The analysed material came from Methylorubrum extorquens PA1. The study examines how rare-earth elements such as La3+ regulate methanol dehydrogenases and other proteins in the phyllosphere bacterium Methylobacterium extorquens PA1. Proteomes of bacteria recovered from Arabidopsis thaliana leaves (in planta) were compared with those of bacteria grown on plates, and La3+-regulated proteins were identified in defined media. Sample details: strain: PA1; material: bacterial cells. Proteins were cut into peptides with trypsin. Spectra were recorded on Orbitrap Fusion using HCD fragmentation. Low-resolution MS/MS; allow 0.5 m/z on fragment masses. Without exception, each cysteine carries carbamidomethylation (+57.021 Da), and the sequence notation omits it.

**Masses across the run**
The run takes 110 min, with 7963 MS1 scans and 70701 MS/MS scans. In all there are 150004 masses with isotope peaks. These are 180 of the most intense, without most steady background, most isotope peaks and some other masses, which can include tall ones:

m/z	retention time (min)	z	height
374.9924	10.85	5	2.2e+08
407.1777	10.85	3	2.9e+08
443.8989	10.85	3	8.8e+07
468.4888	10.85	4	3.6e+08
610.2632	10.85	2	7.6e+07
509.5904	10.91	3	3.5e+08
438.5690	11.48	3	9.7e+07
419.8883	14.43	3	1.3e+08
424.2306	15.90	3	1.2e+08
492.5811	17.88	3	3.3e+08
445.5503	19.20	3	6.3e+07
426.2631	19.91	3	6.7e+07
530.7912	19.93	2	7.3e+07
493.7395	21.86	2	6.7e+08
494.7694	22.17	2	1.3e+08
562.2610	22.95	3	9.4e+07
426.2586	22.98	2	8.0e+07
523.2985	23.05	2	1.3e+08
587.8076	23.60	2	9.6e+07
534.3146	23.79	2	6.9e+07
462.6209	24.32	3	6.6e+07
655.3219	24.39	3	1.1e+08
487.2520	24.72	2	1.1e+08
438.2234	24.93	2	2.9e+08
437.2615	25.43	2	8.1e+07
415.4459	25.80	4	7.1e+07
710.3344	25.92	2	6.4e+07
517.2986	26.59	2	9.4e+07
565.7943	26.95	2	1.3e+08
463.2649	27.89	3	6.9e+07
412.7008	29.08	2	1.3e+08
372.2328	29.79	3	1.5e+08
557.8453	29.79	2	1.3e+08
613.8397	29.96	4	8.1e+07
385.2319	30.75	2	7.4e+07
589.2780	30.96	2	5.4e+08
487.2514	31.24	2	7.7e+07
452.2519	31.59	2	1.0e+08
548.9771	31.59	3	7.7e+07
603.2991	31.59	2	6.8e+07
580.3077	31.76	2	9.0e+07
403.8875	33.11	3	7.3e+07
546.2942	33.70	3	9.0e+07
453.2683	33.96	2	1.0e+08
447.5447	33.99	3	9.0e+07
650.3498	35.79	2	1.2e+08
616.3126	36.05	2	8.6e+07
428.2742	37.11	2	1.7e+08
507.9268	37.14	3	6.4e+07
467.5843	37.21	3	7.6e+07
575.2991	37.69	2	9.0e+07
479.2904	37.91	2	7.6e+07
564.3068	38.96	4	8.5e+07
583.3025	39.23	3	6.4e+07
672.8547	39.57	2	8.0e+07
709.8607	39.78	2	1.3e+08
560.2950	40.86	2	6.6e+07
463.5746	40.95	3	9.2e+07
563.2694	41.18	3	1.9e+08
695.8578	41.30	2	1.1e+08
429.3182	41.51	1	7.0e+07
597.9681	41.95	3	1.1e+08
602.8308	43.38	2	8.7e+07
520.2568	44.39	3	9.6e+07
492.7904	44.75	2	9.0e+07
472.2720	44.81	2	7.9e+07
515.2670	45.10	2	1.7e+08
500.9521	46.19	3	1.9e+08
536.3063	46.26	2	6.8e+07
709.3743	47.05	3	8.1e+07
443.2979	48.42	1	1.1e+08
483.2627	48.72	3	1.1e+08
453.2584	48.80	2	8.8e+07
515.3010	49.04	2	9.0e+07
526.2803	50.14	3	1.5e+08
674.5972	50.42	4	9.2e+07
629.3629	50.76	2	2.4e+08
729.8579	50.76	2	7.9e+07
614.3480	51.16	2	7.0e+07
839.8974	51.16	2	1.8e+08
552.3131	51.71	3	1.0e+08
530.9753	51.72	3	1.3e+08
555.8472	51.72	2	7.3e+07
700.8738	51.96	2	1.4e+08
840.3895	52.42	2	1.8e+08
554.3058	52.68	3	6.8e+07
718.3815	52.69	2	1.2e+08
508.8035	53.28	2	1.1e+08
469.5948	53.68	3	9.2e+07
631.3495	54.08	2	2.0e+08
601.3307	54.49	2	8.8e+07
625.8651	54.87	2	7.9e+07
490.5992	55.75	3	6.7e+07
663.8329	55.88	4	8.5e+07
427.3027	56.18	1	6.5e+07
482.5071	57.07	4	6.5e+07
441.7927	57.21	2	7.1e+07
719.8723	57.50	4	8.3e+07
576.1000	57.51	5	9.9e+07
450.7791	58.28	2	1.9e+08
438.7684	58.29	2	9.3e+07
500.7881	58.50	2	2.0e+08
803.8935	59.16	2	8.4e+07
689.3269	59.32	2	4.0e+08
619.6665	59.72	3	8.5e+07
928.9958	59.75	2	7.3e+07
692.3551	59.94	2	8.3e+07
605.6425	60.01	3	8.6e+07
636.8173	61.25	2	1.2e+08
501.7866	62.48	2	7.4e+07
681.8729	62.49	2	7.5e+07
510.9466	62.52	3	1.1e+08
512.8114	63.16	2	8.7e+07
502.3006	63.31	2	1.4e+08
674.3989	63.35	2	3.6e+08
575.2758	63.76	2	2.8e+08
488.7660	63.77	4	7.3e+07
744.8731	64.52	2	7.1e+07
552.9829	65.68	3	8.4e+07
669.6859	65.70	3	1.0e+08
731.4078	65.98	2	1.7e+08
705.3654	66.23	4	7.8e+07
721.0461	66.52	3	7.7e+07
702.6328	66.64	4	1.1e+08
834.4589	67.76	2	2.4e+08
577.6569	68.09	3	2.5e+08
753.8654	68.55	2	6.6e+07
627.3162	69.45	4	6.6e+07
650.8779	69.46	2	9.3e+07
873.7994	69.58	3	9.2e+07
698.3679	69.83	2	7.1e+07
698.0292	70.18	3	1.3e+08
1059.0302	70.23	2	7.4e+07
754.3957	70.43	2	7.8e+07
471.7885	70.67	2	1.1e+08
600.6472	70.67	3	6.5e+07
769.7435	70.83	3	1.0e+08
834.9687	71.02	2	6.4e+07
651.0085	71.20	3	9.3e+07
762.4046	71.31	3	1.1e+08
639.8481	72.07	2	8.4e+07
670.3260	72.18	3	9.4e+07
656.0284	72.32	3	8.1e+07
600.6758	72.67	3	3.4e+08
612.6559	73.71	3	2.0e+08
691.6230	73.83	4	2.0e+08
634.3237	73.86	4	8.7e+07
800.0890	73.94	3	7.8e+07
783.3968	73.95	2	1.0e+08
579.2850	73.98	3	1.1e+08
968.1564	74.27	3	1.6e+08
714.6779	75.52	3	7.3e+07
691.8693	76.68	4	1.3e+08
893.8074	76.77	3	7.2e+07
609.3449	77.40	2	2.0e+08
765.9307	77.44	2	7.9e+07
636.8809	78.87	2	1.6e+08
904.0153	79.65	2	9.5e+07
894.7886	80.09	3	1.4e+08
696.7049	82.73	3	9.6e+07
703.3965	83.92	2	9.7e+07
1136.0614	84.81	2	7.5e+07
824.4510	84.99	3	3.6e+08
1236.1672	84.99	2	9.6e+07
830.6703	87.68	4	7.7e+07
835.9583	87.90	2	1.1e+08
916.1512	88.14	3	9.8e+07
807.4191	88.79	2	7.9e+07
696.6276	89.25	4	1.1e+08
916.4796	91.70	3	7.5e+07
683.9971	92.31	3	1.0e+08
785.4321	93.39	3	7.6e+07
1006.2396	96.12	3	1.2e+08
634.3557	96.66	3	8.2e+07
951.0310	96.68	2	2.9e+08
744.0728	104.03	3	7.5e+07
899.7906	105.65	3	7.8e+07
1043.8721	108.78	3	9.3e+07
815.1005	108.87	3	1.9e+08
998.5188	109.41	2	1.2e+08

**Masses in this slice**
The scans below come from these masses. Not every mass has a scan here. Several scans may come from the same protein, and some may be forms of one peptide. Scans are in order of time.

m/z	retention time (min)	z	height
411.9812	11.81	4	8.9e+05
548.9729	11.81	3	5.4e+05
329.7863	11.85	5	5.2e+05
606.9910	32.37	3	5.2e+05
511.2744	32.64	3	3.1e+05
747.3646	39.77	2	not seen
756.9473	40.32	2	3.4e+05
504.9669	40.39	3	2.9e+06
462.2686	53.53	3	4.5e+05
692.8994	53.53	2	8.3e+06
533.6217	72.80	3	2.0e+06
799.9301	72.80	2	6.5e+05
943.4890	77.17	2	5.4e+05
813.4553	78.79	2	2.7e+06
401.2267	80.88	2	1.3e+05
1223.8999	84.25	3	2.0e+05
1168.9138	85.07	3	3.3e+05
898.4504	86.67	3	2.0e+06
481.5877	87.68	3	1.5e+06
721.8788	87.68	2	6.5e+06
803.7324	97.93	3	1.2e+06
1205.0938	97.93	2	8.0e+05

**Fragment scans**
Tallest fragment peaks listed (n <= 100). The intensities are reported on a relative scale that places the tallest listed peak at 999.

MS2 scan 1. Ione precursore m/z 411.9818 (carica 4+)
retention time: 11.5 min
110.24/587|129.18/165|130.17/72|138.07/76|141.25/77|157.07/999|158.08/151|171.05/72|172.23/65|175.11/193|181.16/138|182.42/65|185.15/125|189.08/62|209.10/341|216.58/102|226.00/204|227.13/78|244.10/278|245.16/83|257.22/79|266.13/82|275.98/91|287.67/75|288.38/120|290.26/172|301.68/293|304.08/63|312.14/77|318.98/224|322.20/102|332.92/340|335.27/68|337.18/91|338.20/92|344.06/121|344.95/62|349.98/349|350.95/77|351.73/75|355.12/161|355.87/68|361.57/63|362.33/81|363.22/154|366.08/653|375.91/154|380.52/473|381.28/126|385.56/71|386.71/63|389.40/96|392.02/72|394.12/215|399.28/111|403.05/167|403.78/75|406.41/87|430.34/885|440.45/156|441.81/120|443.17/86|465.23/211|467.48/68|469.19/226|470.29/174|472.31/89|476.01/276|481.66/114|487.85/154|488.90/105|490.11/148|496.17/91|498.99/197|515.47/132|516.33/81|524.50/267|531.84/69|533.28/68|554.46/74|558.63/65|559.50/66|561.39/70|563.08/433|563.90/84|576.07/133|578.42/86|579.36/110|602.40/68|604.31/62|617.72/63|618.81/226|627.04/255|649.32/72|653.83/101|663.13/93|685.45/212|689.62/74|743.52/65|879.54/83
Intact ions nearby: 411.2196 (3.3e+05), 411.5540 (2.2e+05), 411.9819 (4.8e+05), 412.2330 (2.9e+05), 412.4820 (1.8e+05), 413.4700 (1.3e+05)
Best candidate: ALHAQGAHVALSGTRR
Match probability: 0.99
Peak identities:
ion	m/z
a_2 or y_1-H2O	157.07
y_8++	430.34
Imm-H	110.24
y_11++	563.08
y_9+++	332.92
y_12++	627.04
y_9++	498.99
y_1	175.11
b_2	185.15
b_3	322.20
y_4-NH3	472.31
b_9++	443.17
b_6	578.42
b_7	649.32
b_3-H2O	304.08

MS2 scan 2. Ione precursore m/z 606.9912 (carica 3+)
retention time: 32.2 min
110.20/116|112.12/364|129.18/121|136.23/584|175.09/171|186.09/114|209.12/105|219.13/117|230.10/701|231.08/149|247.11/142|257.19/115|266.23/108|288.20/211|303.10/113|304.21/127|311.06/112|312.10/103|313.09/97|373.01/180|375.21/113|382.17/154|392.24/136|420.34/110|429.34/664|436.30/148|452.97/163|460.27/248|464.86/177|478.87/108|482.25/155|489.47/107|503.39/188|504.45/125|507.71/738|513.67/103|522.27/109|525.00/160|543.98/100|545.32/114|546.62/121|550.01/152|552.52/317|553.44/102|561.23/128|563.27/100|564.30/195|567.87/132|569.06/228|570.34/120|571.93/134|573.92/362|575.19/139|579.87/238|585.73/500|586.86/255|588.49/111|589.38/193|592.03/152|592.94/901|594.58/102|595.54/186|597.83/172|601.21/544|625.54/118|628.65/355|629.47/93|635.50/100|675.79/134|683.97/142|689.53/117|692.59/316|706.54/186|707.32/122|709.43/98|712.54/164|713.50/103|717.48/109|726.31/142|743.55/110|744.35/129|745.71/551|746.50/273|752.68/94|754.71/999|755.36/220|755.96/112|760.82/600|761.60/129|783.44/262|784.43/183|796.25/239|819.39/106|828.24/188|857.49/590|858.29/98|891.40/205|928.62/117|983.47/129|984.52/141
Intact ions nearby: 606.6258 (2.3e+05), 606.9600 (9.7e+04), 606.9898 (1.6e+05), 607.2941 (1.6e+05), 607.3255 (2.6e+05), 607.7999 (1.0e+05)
Best candidate: (carb)-AAIHQAAGQAPATKGDRL
Match probability: 0.80
Peak identities:
ion	m/z
y_12++	592.94
y_15+++	507.71
y_8++	429.34
y_15++	760.82
y_8	857.49
parent-H2O+++	601.21
y_13++	628.65
y_14++	692.59
y_4	460.27
y_2	288.20
b_9	891.40
b_5	564.30
y_9++	464.86
b_4	436.30
y_6	689.53
y_9	928.62
Imm-H	110.20
b_2	186.09
y_5	588.49

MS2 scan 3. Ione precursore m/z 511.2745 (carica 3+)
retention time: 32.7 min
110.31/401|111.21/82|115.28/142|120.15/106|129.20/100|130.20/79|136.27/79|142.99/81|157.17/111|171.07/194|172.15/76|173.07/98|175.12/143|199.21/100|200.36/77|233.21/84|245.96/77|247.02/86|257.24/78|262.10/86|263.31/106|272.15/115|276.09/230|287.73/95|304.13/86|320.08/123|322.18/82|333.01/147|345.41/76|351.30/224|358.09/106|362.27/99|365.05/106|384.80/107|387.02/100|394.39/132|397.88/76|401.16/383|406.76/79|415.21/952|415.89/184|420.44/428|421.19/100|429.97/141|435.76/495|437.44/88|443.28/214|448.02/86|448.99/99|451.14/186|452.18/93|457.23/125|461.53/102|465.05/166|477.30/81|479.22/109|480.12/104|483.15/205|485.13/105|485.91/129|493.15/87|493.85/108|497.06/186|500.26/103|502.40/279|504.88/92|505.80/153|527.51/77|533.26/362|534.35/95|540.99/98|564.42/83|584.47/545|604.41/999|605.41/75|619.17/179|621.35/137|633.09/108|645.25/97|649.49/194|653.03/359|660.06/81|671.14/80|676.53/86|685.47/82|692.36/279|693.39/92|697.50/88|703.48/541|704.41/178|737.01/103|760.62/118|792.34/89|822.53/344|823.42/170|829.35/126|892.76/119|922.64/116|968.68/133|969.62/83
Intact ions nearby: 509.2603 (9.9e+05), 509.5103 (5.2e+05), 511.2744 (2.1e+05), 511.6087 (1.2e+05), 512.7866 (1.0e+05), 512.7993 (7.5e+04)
Best candidate: (carb)-ALHAQGAHVALSGTR
Match probability: 0.85
Peak identities:
ion	m/z
y_6	604.41
b_8++	415.21
y_12++	584.47
y_7	703.48
y_13+++	435.76
y_4	420.44
Imm-H	110.31
y_5	533.26
y_13++	653.03
b_7	692.36
y_2	276.09
y_7 iso1	704.41
b_9++	465.05
y_3	333.01
y_1	175.12
b_6	621.35
y_10	968.68
b_8	829.35
y_10++	485.13
b_10++	500.26
y_5 iso1	534.35
b_7 iso1	693.39
b_5	564.42
y_10 iso1	969.62
y_6 iso1	605.41

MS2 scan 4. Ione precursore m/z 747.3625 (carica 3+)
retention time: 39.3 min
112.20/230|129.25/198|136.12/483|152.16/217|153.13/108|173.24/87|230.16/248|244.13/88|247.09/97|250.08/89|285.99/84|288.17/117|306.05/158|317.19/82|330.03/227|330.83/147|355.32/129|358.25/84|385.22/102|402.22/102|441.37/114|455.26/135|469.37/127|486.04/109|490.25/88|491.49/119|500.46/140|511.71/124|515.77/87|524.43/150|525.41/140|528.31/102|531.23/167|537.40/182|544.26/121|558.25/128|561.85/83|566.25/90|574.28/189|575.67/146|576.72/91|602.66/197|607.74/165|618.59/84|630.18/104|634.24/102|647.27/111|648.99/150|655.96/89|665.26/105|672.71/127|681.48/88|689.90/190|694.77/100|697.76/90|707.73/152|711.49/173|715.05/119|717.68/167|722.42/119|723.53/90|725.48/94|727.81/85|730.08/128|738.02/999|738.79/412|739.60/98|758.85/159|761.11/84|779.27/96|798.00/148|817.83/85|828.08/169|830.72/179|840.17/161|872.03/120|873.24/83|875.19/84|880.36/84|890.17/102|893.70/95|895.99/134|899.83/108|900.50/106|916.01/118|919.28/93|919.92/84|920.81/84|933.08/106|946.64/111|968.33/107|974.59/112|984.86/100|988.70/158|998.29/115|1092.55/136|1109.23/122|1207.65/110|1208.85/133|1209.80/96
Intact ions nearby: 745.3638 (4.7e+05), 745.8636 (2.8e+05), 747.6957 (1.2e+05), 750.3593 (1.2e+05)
Best candidate: none found

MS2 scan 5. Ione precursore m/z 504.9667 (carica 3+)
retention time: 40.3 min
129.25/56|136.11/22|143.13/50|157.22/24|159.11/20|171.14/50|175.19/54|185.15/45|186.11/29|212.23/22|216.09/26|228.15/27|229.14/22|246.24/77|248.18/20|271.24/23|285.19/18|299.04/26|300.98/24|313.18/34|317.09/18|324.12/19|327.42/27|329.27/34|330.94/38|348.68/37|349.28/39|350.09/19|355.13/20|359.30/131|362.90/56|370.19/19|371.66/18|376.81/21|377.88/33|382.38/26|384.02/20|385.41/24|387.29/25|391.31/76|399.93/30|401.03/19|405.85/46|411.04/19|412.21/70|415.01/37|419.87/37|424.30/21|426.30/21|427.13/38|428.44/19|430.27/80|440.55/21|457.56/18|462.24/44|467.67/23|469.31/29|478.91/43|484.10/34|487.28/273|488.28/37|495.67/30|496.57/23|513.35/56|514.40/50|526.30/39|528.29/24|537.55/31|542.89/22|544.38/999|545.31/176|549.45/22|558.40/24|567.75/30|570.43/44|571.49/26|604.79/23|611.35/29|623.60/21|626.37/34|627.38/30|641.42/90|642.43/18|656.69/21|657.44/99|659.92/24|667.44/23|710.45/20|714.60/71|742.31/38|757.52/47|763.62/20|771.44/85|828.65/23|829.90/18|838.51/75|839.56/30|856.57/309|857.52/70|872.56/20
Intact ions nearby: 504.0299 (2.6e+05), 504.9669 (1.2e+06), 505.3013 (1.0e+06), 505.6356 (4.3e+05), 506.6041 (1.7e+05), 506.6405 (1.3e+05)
Best candidate: KALVTGATGGLGGAIAR
Match probability: 0.99
Peak identities:
ion	m/z
y_6	544.38
b_10	856.57
y_5	487.28
y_6 iso1	545.31
y_3	359.30
y_7	657.44
b_7	641.42
y_9	771.44
y_4	430.27
y_2	246.24
b_10 iso1	857.52
b_5	513.35
y_1	175.19
b_6	570.43
y_5 iso1	488.28
b_3	313.18
y_10	872.56
b_7 iso1	642.43

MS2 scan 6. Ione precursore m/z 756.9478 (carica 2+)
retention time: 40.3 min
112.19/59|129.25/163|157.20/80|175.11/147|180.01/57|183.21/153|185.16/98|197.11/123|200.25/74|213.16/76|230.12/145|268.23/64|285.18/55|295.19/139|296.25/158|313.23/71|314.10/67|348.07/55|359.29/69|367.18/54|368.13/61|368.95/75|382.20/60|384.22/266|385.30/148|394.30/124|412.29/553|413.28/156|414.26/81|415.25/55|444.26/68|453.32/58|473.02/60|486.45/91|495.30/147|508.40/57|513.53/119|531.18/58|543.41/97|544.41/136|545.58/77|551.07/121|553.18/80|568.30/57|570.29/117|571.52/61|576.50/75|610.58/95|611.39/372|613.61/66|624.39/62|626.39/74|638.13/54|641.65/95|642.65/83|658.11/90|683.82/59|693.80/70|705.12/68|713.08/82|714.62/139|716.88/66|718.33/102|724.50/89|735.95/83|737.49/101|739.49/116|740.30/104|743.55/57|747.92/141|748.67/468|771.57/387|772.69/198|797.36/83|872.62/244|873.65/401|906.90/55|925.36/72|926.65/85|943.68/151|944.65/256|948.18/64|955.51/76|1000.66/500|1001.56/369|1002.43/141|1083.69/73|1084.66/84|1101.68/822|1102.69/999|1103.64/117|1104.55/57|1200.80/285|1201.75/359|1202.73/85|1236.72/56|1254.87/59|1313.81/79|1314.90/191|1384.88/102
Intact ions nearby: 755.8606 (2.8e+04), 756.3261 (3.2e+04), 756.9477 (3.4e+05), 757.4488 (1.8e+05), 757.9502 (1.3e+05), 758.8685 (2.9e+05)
Same neutral mass as scan 5, at another charge and at about the same time. Shared peaks include that scan's b_3, b_5, b_7, y_1, y_3, y_6, y_9 and y_10.
Best candidate: KALVTGATGGLGGAIAR
Match probability: 0.99
Peak identities:
ion	m/z
y_13	1101.68
b_4 or y_4-H2O	412.29
y_12	1000.66
y_9	771.57
y_12 iso1	1001.56
y_14	1200.80
y_10	872.62
y_9 iso1	772.69
b_3-NH3	296.25
b_2-NH3	183.21
y_11	943.68
y_1	175.11
parent-H2O++	747.92
y_8	714.62
y_6	544.41
b_4-H2O	394.30
b_5	513.53
y_16	1384.88
b_7	641.65
b_8-H2O	724.50
y_11-NH3	926.65
y_13-NH3	1084.66
y_1-H2O	157.20
y_15	1313.81
b_2	200.25
b_3	313.23
y_3	359.29
a_7	613.61
b_7-NH3	624.39

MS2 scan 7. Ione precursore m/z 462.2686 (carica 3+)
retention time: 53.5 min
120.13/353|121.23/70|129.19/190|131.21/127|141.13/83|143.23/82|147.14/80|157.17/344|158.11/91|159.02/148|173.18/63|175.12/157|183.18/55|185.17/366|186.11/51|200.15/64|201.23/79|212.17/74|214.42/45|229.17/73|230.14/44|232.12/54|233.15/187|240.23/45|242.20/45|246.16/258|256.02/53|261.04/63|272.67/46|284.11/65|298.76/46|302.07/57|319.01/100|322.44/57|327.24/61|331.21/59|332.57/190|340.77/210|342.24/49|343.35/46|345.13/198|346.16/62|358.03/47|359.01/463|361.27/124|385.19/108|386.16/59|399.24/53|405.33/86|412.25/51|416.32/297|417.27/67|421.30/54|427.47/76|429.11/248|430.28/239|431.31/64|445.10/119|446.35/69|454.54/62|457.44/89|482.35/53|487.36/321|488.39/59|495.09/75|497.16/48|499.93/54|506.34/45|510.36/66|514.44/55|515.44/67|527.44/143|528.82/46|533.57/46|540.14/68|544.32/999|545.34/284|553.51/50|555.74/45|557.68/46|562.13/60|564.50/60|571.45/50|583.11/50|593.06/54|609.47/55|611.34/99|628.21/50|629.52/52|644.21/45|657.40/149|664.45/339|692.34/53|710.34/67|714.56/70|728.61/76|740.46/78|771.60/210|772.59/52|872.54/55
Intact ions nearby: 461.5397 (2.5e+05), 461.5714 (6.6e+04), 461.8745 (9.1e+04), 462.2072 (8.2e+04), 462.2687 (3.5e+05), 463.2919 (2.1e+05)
Compared with scan 5, the neutral mass is about 128.09 Da lighter. Recurring here: that scan's y_1, y_2, y_4, y_5, y_6, y_7 and y_10. Moved by the same mass: that scan's b_3 to 185.17 (b_2 here), b_5 to 385.19 (b_4 here).
Best candidate: ALVTGATGGLGGAIAR
Match probability: 0.99
Peak identities:
ion	m/z
y_6	544.32
b_2	185.17
a_2	157.17
y_5	487.36
y_6 iso1	545.34
y_2	246.16
y_4	430.28
y_1	175.12
y_7	657.40
b_4	385.19
b_3	284.11
y_4 iso1	431.31
y_5 iso1	488.39
y_10	872.54

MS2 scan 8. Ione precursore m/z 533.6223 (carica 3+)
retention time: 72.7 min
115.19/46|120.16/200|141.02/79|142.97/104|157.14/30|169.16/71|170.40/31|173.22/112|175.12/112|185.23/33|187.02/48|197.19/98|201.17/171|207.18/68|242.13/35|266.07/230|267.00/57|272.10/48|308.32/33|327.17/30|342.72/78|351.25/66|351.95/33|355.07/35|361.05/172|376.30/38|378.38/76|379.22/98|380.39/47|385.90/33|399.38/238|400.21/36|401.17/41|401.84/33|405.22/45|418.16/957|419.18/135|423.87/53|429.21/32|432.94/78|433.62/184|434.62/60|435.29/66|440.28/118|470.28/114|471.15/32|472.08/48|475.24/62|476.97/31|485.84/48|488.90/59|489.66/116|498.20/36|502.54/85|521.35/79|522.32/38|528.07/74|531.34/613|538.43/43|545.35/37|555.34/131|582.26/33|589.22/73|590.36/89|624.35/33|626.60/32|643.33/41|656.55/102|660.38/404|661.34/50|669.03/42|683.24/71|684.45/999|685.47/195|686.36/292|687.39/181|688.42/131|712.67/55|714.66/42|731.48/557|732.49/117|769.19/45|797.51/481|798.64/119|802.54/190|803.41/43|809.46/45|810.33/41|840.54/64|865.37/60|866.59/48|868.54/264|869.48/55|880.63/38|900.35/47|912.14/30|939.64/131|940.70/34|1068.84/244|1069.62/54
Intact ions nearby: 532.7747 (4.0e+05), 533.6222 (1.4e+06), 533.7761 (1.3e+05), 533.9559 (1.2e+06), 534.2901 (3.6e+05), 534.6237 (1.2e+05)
Best candidate: RAVLDELAAELGGER
Match probability: 0.99
Peak identities:
ion	m/z
b_6	684.45
y_4	418.16
y_5	531.34
y_7	731.48
b_7	797.51
y_6	660.38
y_13++	686.36
b_8	868.54
b_10	1068.84
b_7++	399.38
b_6 iso1	685.47
y_8	802.54
y_3	361.05
y_4 iso1	419.18
b_9	939.64
b_5	555.34
b_7 iso1	798.64
b_4	440.28
y_7 iso1	732.49
b_9++	470.28
y_1	175.12
b_8 iso1	869.48
y_6 iso1	661.34
y_8 iso1	803.41
b_9 iso1	940.70
y_8++	401.84
b_3	327.17

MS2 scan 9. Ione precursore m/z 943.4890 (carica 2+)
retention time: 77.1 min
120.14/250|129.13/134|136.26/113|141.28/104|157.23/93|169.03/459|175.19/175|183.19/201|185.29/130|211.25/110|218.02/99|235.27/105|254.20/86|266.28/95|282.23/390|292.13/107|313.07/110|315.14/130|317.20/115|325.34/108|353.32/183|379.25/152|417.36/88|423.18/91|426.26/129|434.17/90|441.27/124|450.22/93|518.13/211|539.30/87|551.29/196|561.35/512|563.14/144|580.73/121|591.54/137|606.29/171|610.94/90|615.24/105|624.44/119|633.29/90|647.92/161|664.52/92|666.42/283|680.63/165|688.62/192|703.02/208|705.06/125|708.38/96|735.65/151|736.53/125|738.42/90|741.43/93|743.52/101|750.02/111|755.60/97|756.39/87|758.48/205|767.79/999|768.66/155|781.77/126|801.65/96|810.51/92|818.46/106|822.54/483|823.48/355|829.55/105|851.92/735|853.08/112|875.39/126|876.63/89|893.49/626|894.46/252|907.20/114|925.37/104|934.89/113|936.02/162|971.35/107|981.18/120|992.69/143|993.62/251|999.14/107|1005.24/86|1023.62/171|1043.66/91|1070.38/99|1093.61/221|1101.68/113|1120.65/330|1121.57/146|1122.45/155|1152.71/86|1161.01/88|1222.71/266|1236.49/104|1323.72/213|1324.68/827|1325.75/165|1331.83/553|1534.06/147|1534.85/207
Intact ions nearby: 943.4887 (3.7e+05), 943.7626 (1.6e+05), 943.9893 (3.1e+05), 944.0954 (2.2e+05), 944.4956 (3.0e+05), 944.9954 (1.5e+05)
Best candidate: ALPAPITETVASATEGAMR
Match probability: 0.99
Peak identities:
ion	m/z
y_15++	767.79
y_17++	851.92
y_9	893.49
y_8	822.54
b_3	282.23
b_13 or y_12	1222.71
b_10	993.62
y_11	1093.61
y_13	1323.72
b_4	353.32
y_1	175.19
y_10	992.69
b_2	185.29
a_4	325.34
a_2	157.23
b_5	450.22
b_7 or y_6	664.52
y_4	434.17
a_3	254.20

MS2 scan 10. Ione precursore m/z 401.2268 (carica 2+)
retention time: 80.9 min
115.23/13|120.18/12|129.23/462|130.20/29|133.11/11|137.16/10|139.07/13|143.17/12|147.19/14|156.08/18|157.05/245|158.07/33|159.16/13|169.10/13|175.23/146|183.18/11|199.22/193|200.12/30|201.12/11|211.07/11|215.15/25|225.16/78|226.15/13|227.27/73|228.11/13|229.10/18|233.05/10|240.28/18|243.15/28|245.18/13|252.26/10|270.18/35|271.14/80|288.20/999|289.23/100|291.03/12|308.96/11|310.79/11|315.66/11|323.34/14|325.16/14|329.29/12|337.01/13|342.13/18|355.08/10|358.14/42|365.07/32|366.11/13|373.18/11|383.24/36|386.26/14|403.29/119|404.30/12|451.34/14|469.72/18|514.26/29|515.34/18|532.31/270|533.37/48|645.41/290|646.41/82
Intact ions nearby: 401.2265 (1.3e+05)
Best candidate: VGELDLR
Match probability: 0.35
Next best: VGLEDLR 0.05
These differ by one swap of neighbours.
Peak identities for the leading candidate:
ion	m/z
y_2	288.20
a_2	129.23
y_5	645.41
b_2	157.05
y_1	175.23
y_3	403.29
y_5 iso1	646.41
y_2-NH3	271.14
y_2-H2O	270.18
b_5	514.26
y_3 iso1	404.30

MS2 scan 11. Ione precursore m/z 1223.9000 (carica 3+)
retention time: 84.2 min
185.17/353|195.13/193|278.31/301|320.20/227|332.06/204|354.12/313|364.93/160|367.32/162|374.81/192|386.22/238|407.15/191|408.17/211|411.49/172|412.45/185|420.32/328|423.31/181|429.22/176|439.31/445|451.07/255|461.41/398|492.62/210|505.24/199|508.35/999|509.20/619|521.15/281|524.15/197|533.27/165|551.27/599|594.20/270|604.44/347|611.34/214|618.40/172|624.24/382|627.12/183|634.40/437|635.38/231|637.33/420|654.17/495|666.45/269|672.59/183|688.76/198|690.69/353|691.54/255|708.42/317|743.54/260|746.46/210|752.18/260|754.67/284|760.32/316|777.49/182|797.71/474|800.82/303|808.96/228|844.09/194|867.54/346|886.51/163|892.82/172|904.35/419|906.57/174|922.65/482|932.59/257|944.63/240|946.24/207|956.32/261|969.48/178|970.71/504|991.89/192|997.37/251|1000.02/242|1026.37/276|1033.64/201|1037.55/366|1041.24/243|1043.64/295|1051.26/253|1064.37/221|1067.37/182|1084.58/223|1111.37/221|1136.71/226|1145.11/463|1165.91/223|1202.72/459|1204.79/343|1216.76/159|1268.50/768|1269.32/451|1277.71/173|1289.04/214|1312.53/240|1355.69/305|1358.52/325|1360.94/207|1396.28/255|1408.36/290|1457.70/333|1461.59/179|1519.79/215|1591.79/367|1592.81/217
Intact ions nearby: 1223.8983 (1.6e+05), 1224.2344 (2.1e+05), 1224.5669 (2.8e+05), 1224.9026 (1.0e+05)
Best candidate: unassigned

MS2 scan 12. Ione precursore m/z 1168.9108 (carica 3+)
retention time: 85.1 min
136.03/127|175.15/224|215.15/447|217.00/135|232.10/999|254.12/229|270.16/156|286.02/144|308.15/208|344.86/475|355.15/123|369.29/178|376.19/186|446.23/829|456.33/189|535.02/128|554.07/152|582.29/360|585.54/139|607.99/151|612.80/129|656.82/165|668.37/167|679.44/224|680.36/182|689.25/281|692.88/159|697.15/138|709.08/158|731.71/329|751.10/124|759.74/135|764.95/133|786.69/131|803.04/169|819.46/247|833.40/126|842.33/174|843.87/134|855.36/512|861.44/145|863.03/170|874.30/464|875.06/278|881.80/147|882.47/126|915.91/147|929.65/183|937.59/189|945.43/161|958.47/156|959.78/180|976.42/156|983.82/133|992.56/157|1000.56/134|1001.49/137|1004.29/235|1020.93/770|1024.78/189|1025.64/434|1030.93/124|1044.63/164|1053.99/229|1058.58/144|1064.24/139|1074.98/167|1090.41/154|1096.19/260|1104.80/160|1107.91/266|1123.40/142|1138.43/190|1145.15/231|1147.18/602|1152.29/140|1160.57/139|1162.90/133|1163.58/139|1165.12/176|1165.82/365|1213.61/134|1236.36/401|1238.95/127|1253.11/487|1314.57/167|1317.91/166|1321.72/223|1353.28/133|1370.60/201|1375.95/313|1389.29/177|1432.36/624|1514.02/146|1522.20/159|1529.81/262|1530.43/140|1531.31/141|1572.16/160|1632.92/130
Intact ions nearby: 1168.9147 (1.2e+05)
Best candidate: unassigned

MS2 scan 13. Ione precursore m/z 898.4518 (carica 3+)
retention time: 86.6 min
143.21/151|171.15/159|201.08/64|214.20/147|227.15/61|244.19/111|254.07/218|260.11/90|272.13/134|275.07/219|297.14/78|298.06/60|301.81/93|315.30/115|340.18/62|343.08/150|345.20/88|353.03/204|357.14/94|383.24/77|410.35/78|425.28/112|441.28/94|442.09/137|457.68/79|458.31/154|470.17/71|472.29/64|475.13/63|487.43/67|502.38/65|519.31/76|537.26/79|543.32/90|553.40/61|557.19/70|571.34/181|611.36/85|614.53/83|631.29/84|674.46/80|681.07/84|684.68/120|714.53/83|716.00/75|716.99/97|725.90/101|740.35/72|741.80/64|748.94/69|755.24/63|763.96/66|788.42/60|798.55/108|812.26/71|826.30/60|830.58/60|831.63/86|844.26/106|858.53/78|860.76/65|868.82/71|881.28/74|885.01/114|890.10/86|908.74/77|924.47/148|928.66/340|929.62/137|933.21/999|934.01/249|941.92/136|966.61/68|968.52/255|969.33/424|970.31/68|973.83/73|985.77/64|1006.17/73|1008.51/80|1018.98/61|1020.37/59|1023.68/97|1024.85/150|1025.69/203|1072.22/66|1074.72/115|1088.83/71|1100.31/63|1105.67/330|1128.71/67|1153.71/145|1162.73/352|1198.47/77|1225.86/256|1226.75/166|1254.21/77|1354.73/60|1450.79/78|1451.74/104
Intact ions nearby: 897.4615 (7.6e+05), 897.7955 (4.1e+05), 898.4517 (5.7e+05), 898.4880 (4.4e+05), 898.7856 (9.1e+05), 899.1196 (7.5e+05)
Best candidate: GITVNCIAPGFISSAMTDALNEKQR
Match probability: 0.90
Peak identities:
ion	m/z
y_17++	933.21
y_18++	968.52
b_3-H2O	254.07
y_15+++	571.34
b_2	171.15
a_2	143.21
y_19++	1024.85
b_3	272.13
y_9	1074.72
a_3	244.19
y_13++	725.90
y_13-H2O++	716.99
y_4-NH3	543.32
y_5	674.46
y_7	858.53
y_13	1450.79
b_7-H2O	740.35
y_8++	487.43

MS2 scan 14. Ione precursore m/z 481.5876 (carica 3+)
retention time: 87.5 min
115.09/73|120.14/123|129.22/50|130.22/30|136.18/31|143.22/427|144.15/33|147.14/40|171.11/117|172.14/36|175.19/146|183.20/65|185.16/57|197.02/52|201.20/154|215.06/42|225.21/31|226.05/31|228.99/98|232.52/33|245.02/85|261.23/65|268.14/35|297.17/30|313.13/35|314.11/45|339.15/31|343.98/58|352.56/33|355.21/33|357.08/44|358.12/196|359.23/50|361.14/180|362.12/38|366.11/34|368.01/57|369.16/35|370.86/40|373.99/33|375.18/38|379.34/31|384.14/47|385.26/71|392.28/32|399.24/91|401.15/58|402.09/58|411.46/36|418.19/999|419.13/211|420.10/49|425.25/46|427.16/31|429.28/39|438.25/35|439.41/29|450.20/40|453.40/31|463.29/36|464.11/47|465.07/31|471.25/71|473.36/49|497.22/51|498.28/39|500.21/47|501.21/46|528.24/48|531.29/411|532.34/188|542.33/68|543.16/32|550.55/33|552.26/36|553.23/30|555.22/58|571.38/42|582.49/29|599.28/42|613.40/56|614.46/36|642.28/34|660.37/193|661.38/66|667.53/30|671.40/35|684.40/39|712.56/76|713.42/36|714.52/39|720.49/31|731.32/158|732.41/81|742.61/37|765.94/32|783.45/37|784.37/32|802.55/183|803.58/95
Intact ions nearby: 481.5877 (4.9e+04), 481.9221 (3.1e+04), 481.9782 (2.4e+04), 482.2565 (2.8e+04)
Compared with scan 8, this peptide measures about 156.10 Da lighter. The peaks in common include that scan's y_1, y_3, y_4, y_5, y_6, y_7 and y_8. Shifted by that mass: scan 8's b_3 to 171.11 (b_2 here), b_5 to 399.24 (b_4 here), b_6 to 528.24 (b_5 here), b_9 to 783.45 (b_8 here).
Best candidate: AVLDELAAELGGER
Match probability: 0.99
Peak identities:
ion	m/z
y_4	418.19
a_2	143.22
y_5	531.29
y_4 iso1	419.13
y_6	660.37
y_5 iso1	532.34
y_8	802.55
y_3	361.14
y_7	731.32
y_1	175.19
b_2	171.11
y_8 iso1	803.58
b_4	399.24
y_7 iso1	732.41
y_6 iso1	661.38
b_5	528.24
y_3 iso1	362.12
b_8	783.45

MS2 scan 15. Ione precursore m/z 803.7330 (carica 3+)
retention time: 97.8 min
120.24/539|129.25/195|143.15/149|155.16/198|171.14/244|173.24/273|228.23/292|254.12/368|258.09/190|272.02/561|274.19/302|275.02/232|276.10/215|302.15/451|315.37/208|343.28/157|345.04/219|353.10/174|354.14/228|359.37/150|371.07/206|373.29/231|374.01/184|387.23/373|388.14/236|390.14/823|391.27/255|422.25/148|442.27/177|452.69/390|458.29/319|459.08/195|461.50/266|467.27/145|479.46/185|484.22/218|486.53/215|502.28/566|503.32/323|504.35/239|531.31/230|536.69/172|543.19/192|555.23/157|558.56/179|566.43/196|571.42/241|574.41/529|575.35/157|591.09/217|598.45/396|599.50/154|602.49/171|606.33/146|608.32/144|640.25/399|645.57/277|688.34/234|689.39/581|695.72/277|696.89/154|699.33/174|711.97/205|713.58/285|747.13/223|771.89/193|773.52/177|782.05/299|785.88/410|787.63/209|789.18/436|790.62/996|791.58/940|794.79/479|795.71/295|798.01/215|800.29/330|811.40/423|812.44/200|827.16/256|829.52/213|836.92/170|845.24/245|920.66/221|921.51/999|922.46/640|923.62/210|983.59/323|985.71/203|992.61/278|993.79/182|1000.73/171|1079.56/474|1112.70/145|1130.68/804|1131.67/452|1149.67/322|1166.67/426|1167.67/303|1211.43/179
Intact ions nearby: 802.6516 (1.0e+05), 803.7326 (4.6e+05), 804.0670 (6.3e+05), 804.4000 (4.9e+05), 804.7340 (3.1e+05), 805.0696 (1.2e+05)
Compared with scan 13, this peptide measures about 284.16 Da lighter. Shared peaks include scan 13's b_2. Moved by the same mass: that scan's y_5 to 390.14 (y_3 here), y_7 to 574.41 (y_5 here), y_13 to 1166.67 (y_11 here).
Best candidate: GITVNCIAPGFISSAMTDALNEK
Match probability: 0.99
Peak identities:
ion	m/z
y_8	921.51
y_7 or y_15++	790.62
y_3	390.14
b_11	1130.68
y_8 iso1	922.46
y_6	689.39
Imm-F	120.24
y_5	574.41
y_10	1079.56
b_11 iso1	1131.67
y_11	1166.67
y_12++	640.25
b_10	983.59
y_4	503.32
y_11 iso1	1167.67
y_9	992.61
y_8++	461.50
y_3 iso1	391.27
b_2	171.14
y_3-NH3	373.29
parent-H2O+++	798.01
b_8	829.52
y_9 iso1	993.79
y_5 iso1	575.35
a_4	343.28
a_2	143.15

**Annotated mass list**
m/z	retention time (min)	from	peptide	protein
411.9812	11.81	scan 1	ALHAQGAHVALSGTRR	fabG
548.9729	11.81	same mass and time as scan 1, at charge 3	ALHAQGAHVALSGTRR	fabG
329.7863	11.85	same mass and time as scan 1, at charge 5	ALHAQGAHVALSGTRR	fabG
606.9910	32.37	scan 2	(carb)-AAIHQAAGQAPATKGDRL (uncertain)	Oxidoreductase, 2Fe-2S subunit (A0A2N9AJ47), if the peptide is right
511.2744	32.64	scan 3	(carb)-ALHAQGAHVALSGTR	fabG
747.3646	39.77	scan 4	unknown	-
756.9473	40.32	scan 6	KALVTGATGGLGGAIAR	fabG
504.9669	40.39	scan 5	KALVTGATGGLGGAIAR	fabG
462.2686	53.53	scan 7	ALVTGATGGLGGAIAR	fabG
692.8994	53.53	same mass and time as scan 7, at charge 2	ALVTGATGGLGGAIAR	fabG
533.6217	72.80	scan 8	RAVLDELAAELGGER	fabG
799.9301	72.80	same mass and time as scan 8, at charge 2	RAVLDELAAELGGER	fabG
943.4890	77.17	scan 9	ALPAPITETVASATEGAMR	Uncharacterized protein (A0A2N9AL79)
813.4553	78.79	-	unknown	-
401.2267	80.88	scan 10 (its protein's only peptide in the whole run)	VGELDLR (only a guess)	Type II restriction endonuclease (A0AAX3WLU9), if the peptide is right (rests on one peptide)
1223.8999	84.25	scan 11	unknown	-
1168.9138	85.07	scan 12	unknown	-
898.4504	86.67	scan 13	GITVNCIAPGFISSAMTDALNEKQR	fabG
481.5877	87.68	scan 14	AVLDELAAELGGER	fabG
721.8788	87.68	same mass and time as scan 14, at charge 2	AVLDELAAELGGER	fabG
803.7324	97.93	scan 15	GITVNCIAPGFISSAMTDALNEK	fabG
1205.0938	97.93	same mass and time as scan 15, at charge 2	GITVNCIAPGFISSAMTDALNEK	fabG

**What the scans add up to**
- Scans 1, 3, 5, 6, 7, 8, 13, 14 and 15: 8 peptides of 3-oxoacyl-[acyl-carrier-protein] reductase (fabG, A0A1P8QKX0, Methylorubrum extorquens). These scans cover residues 8-54 and 175-199 of its 246 residues.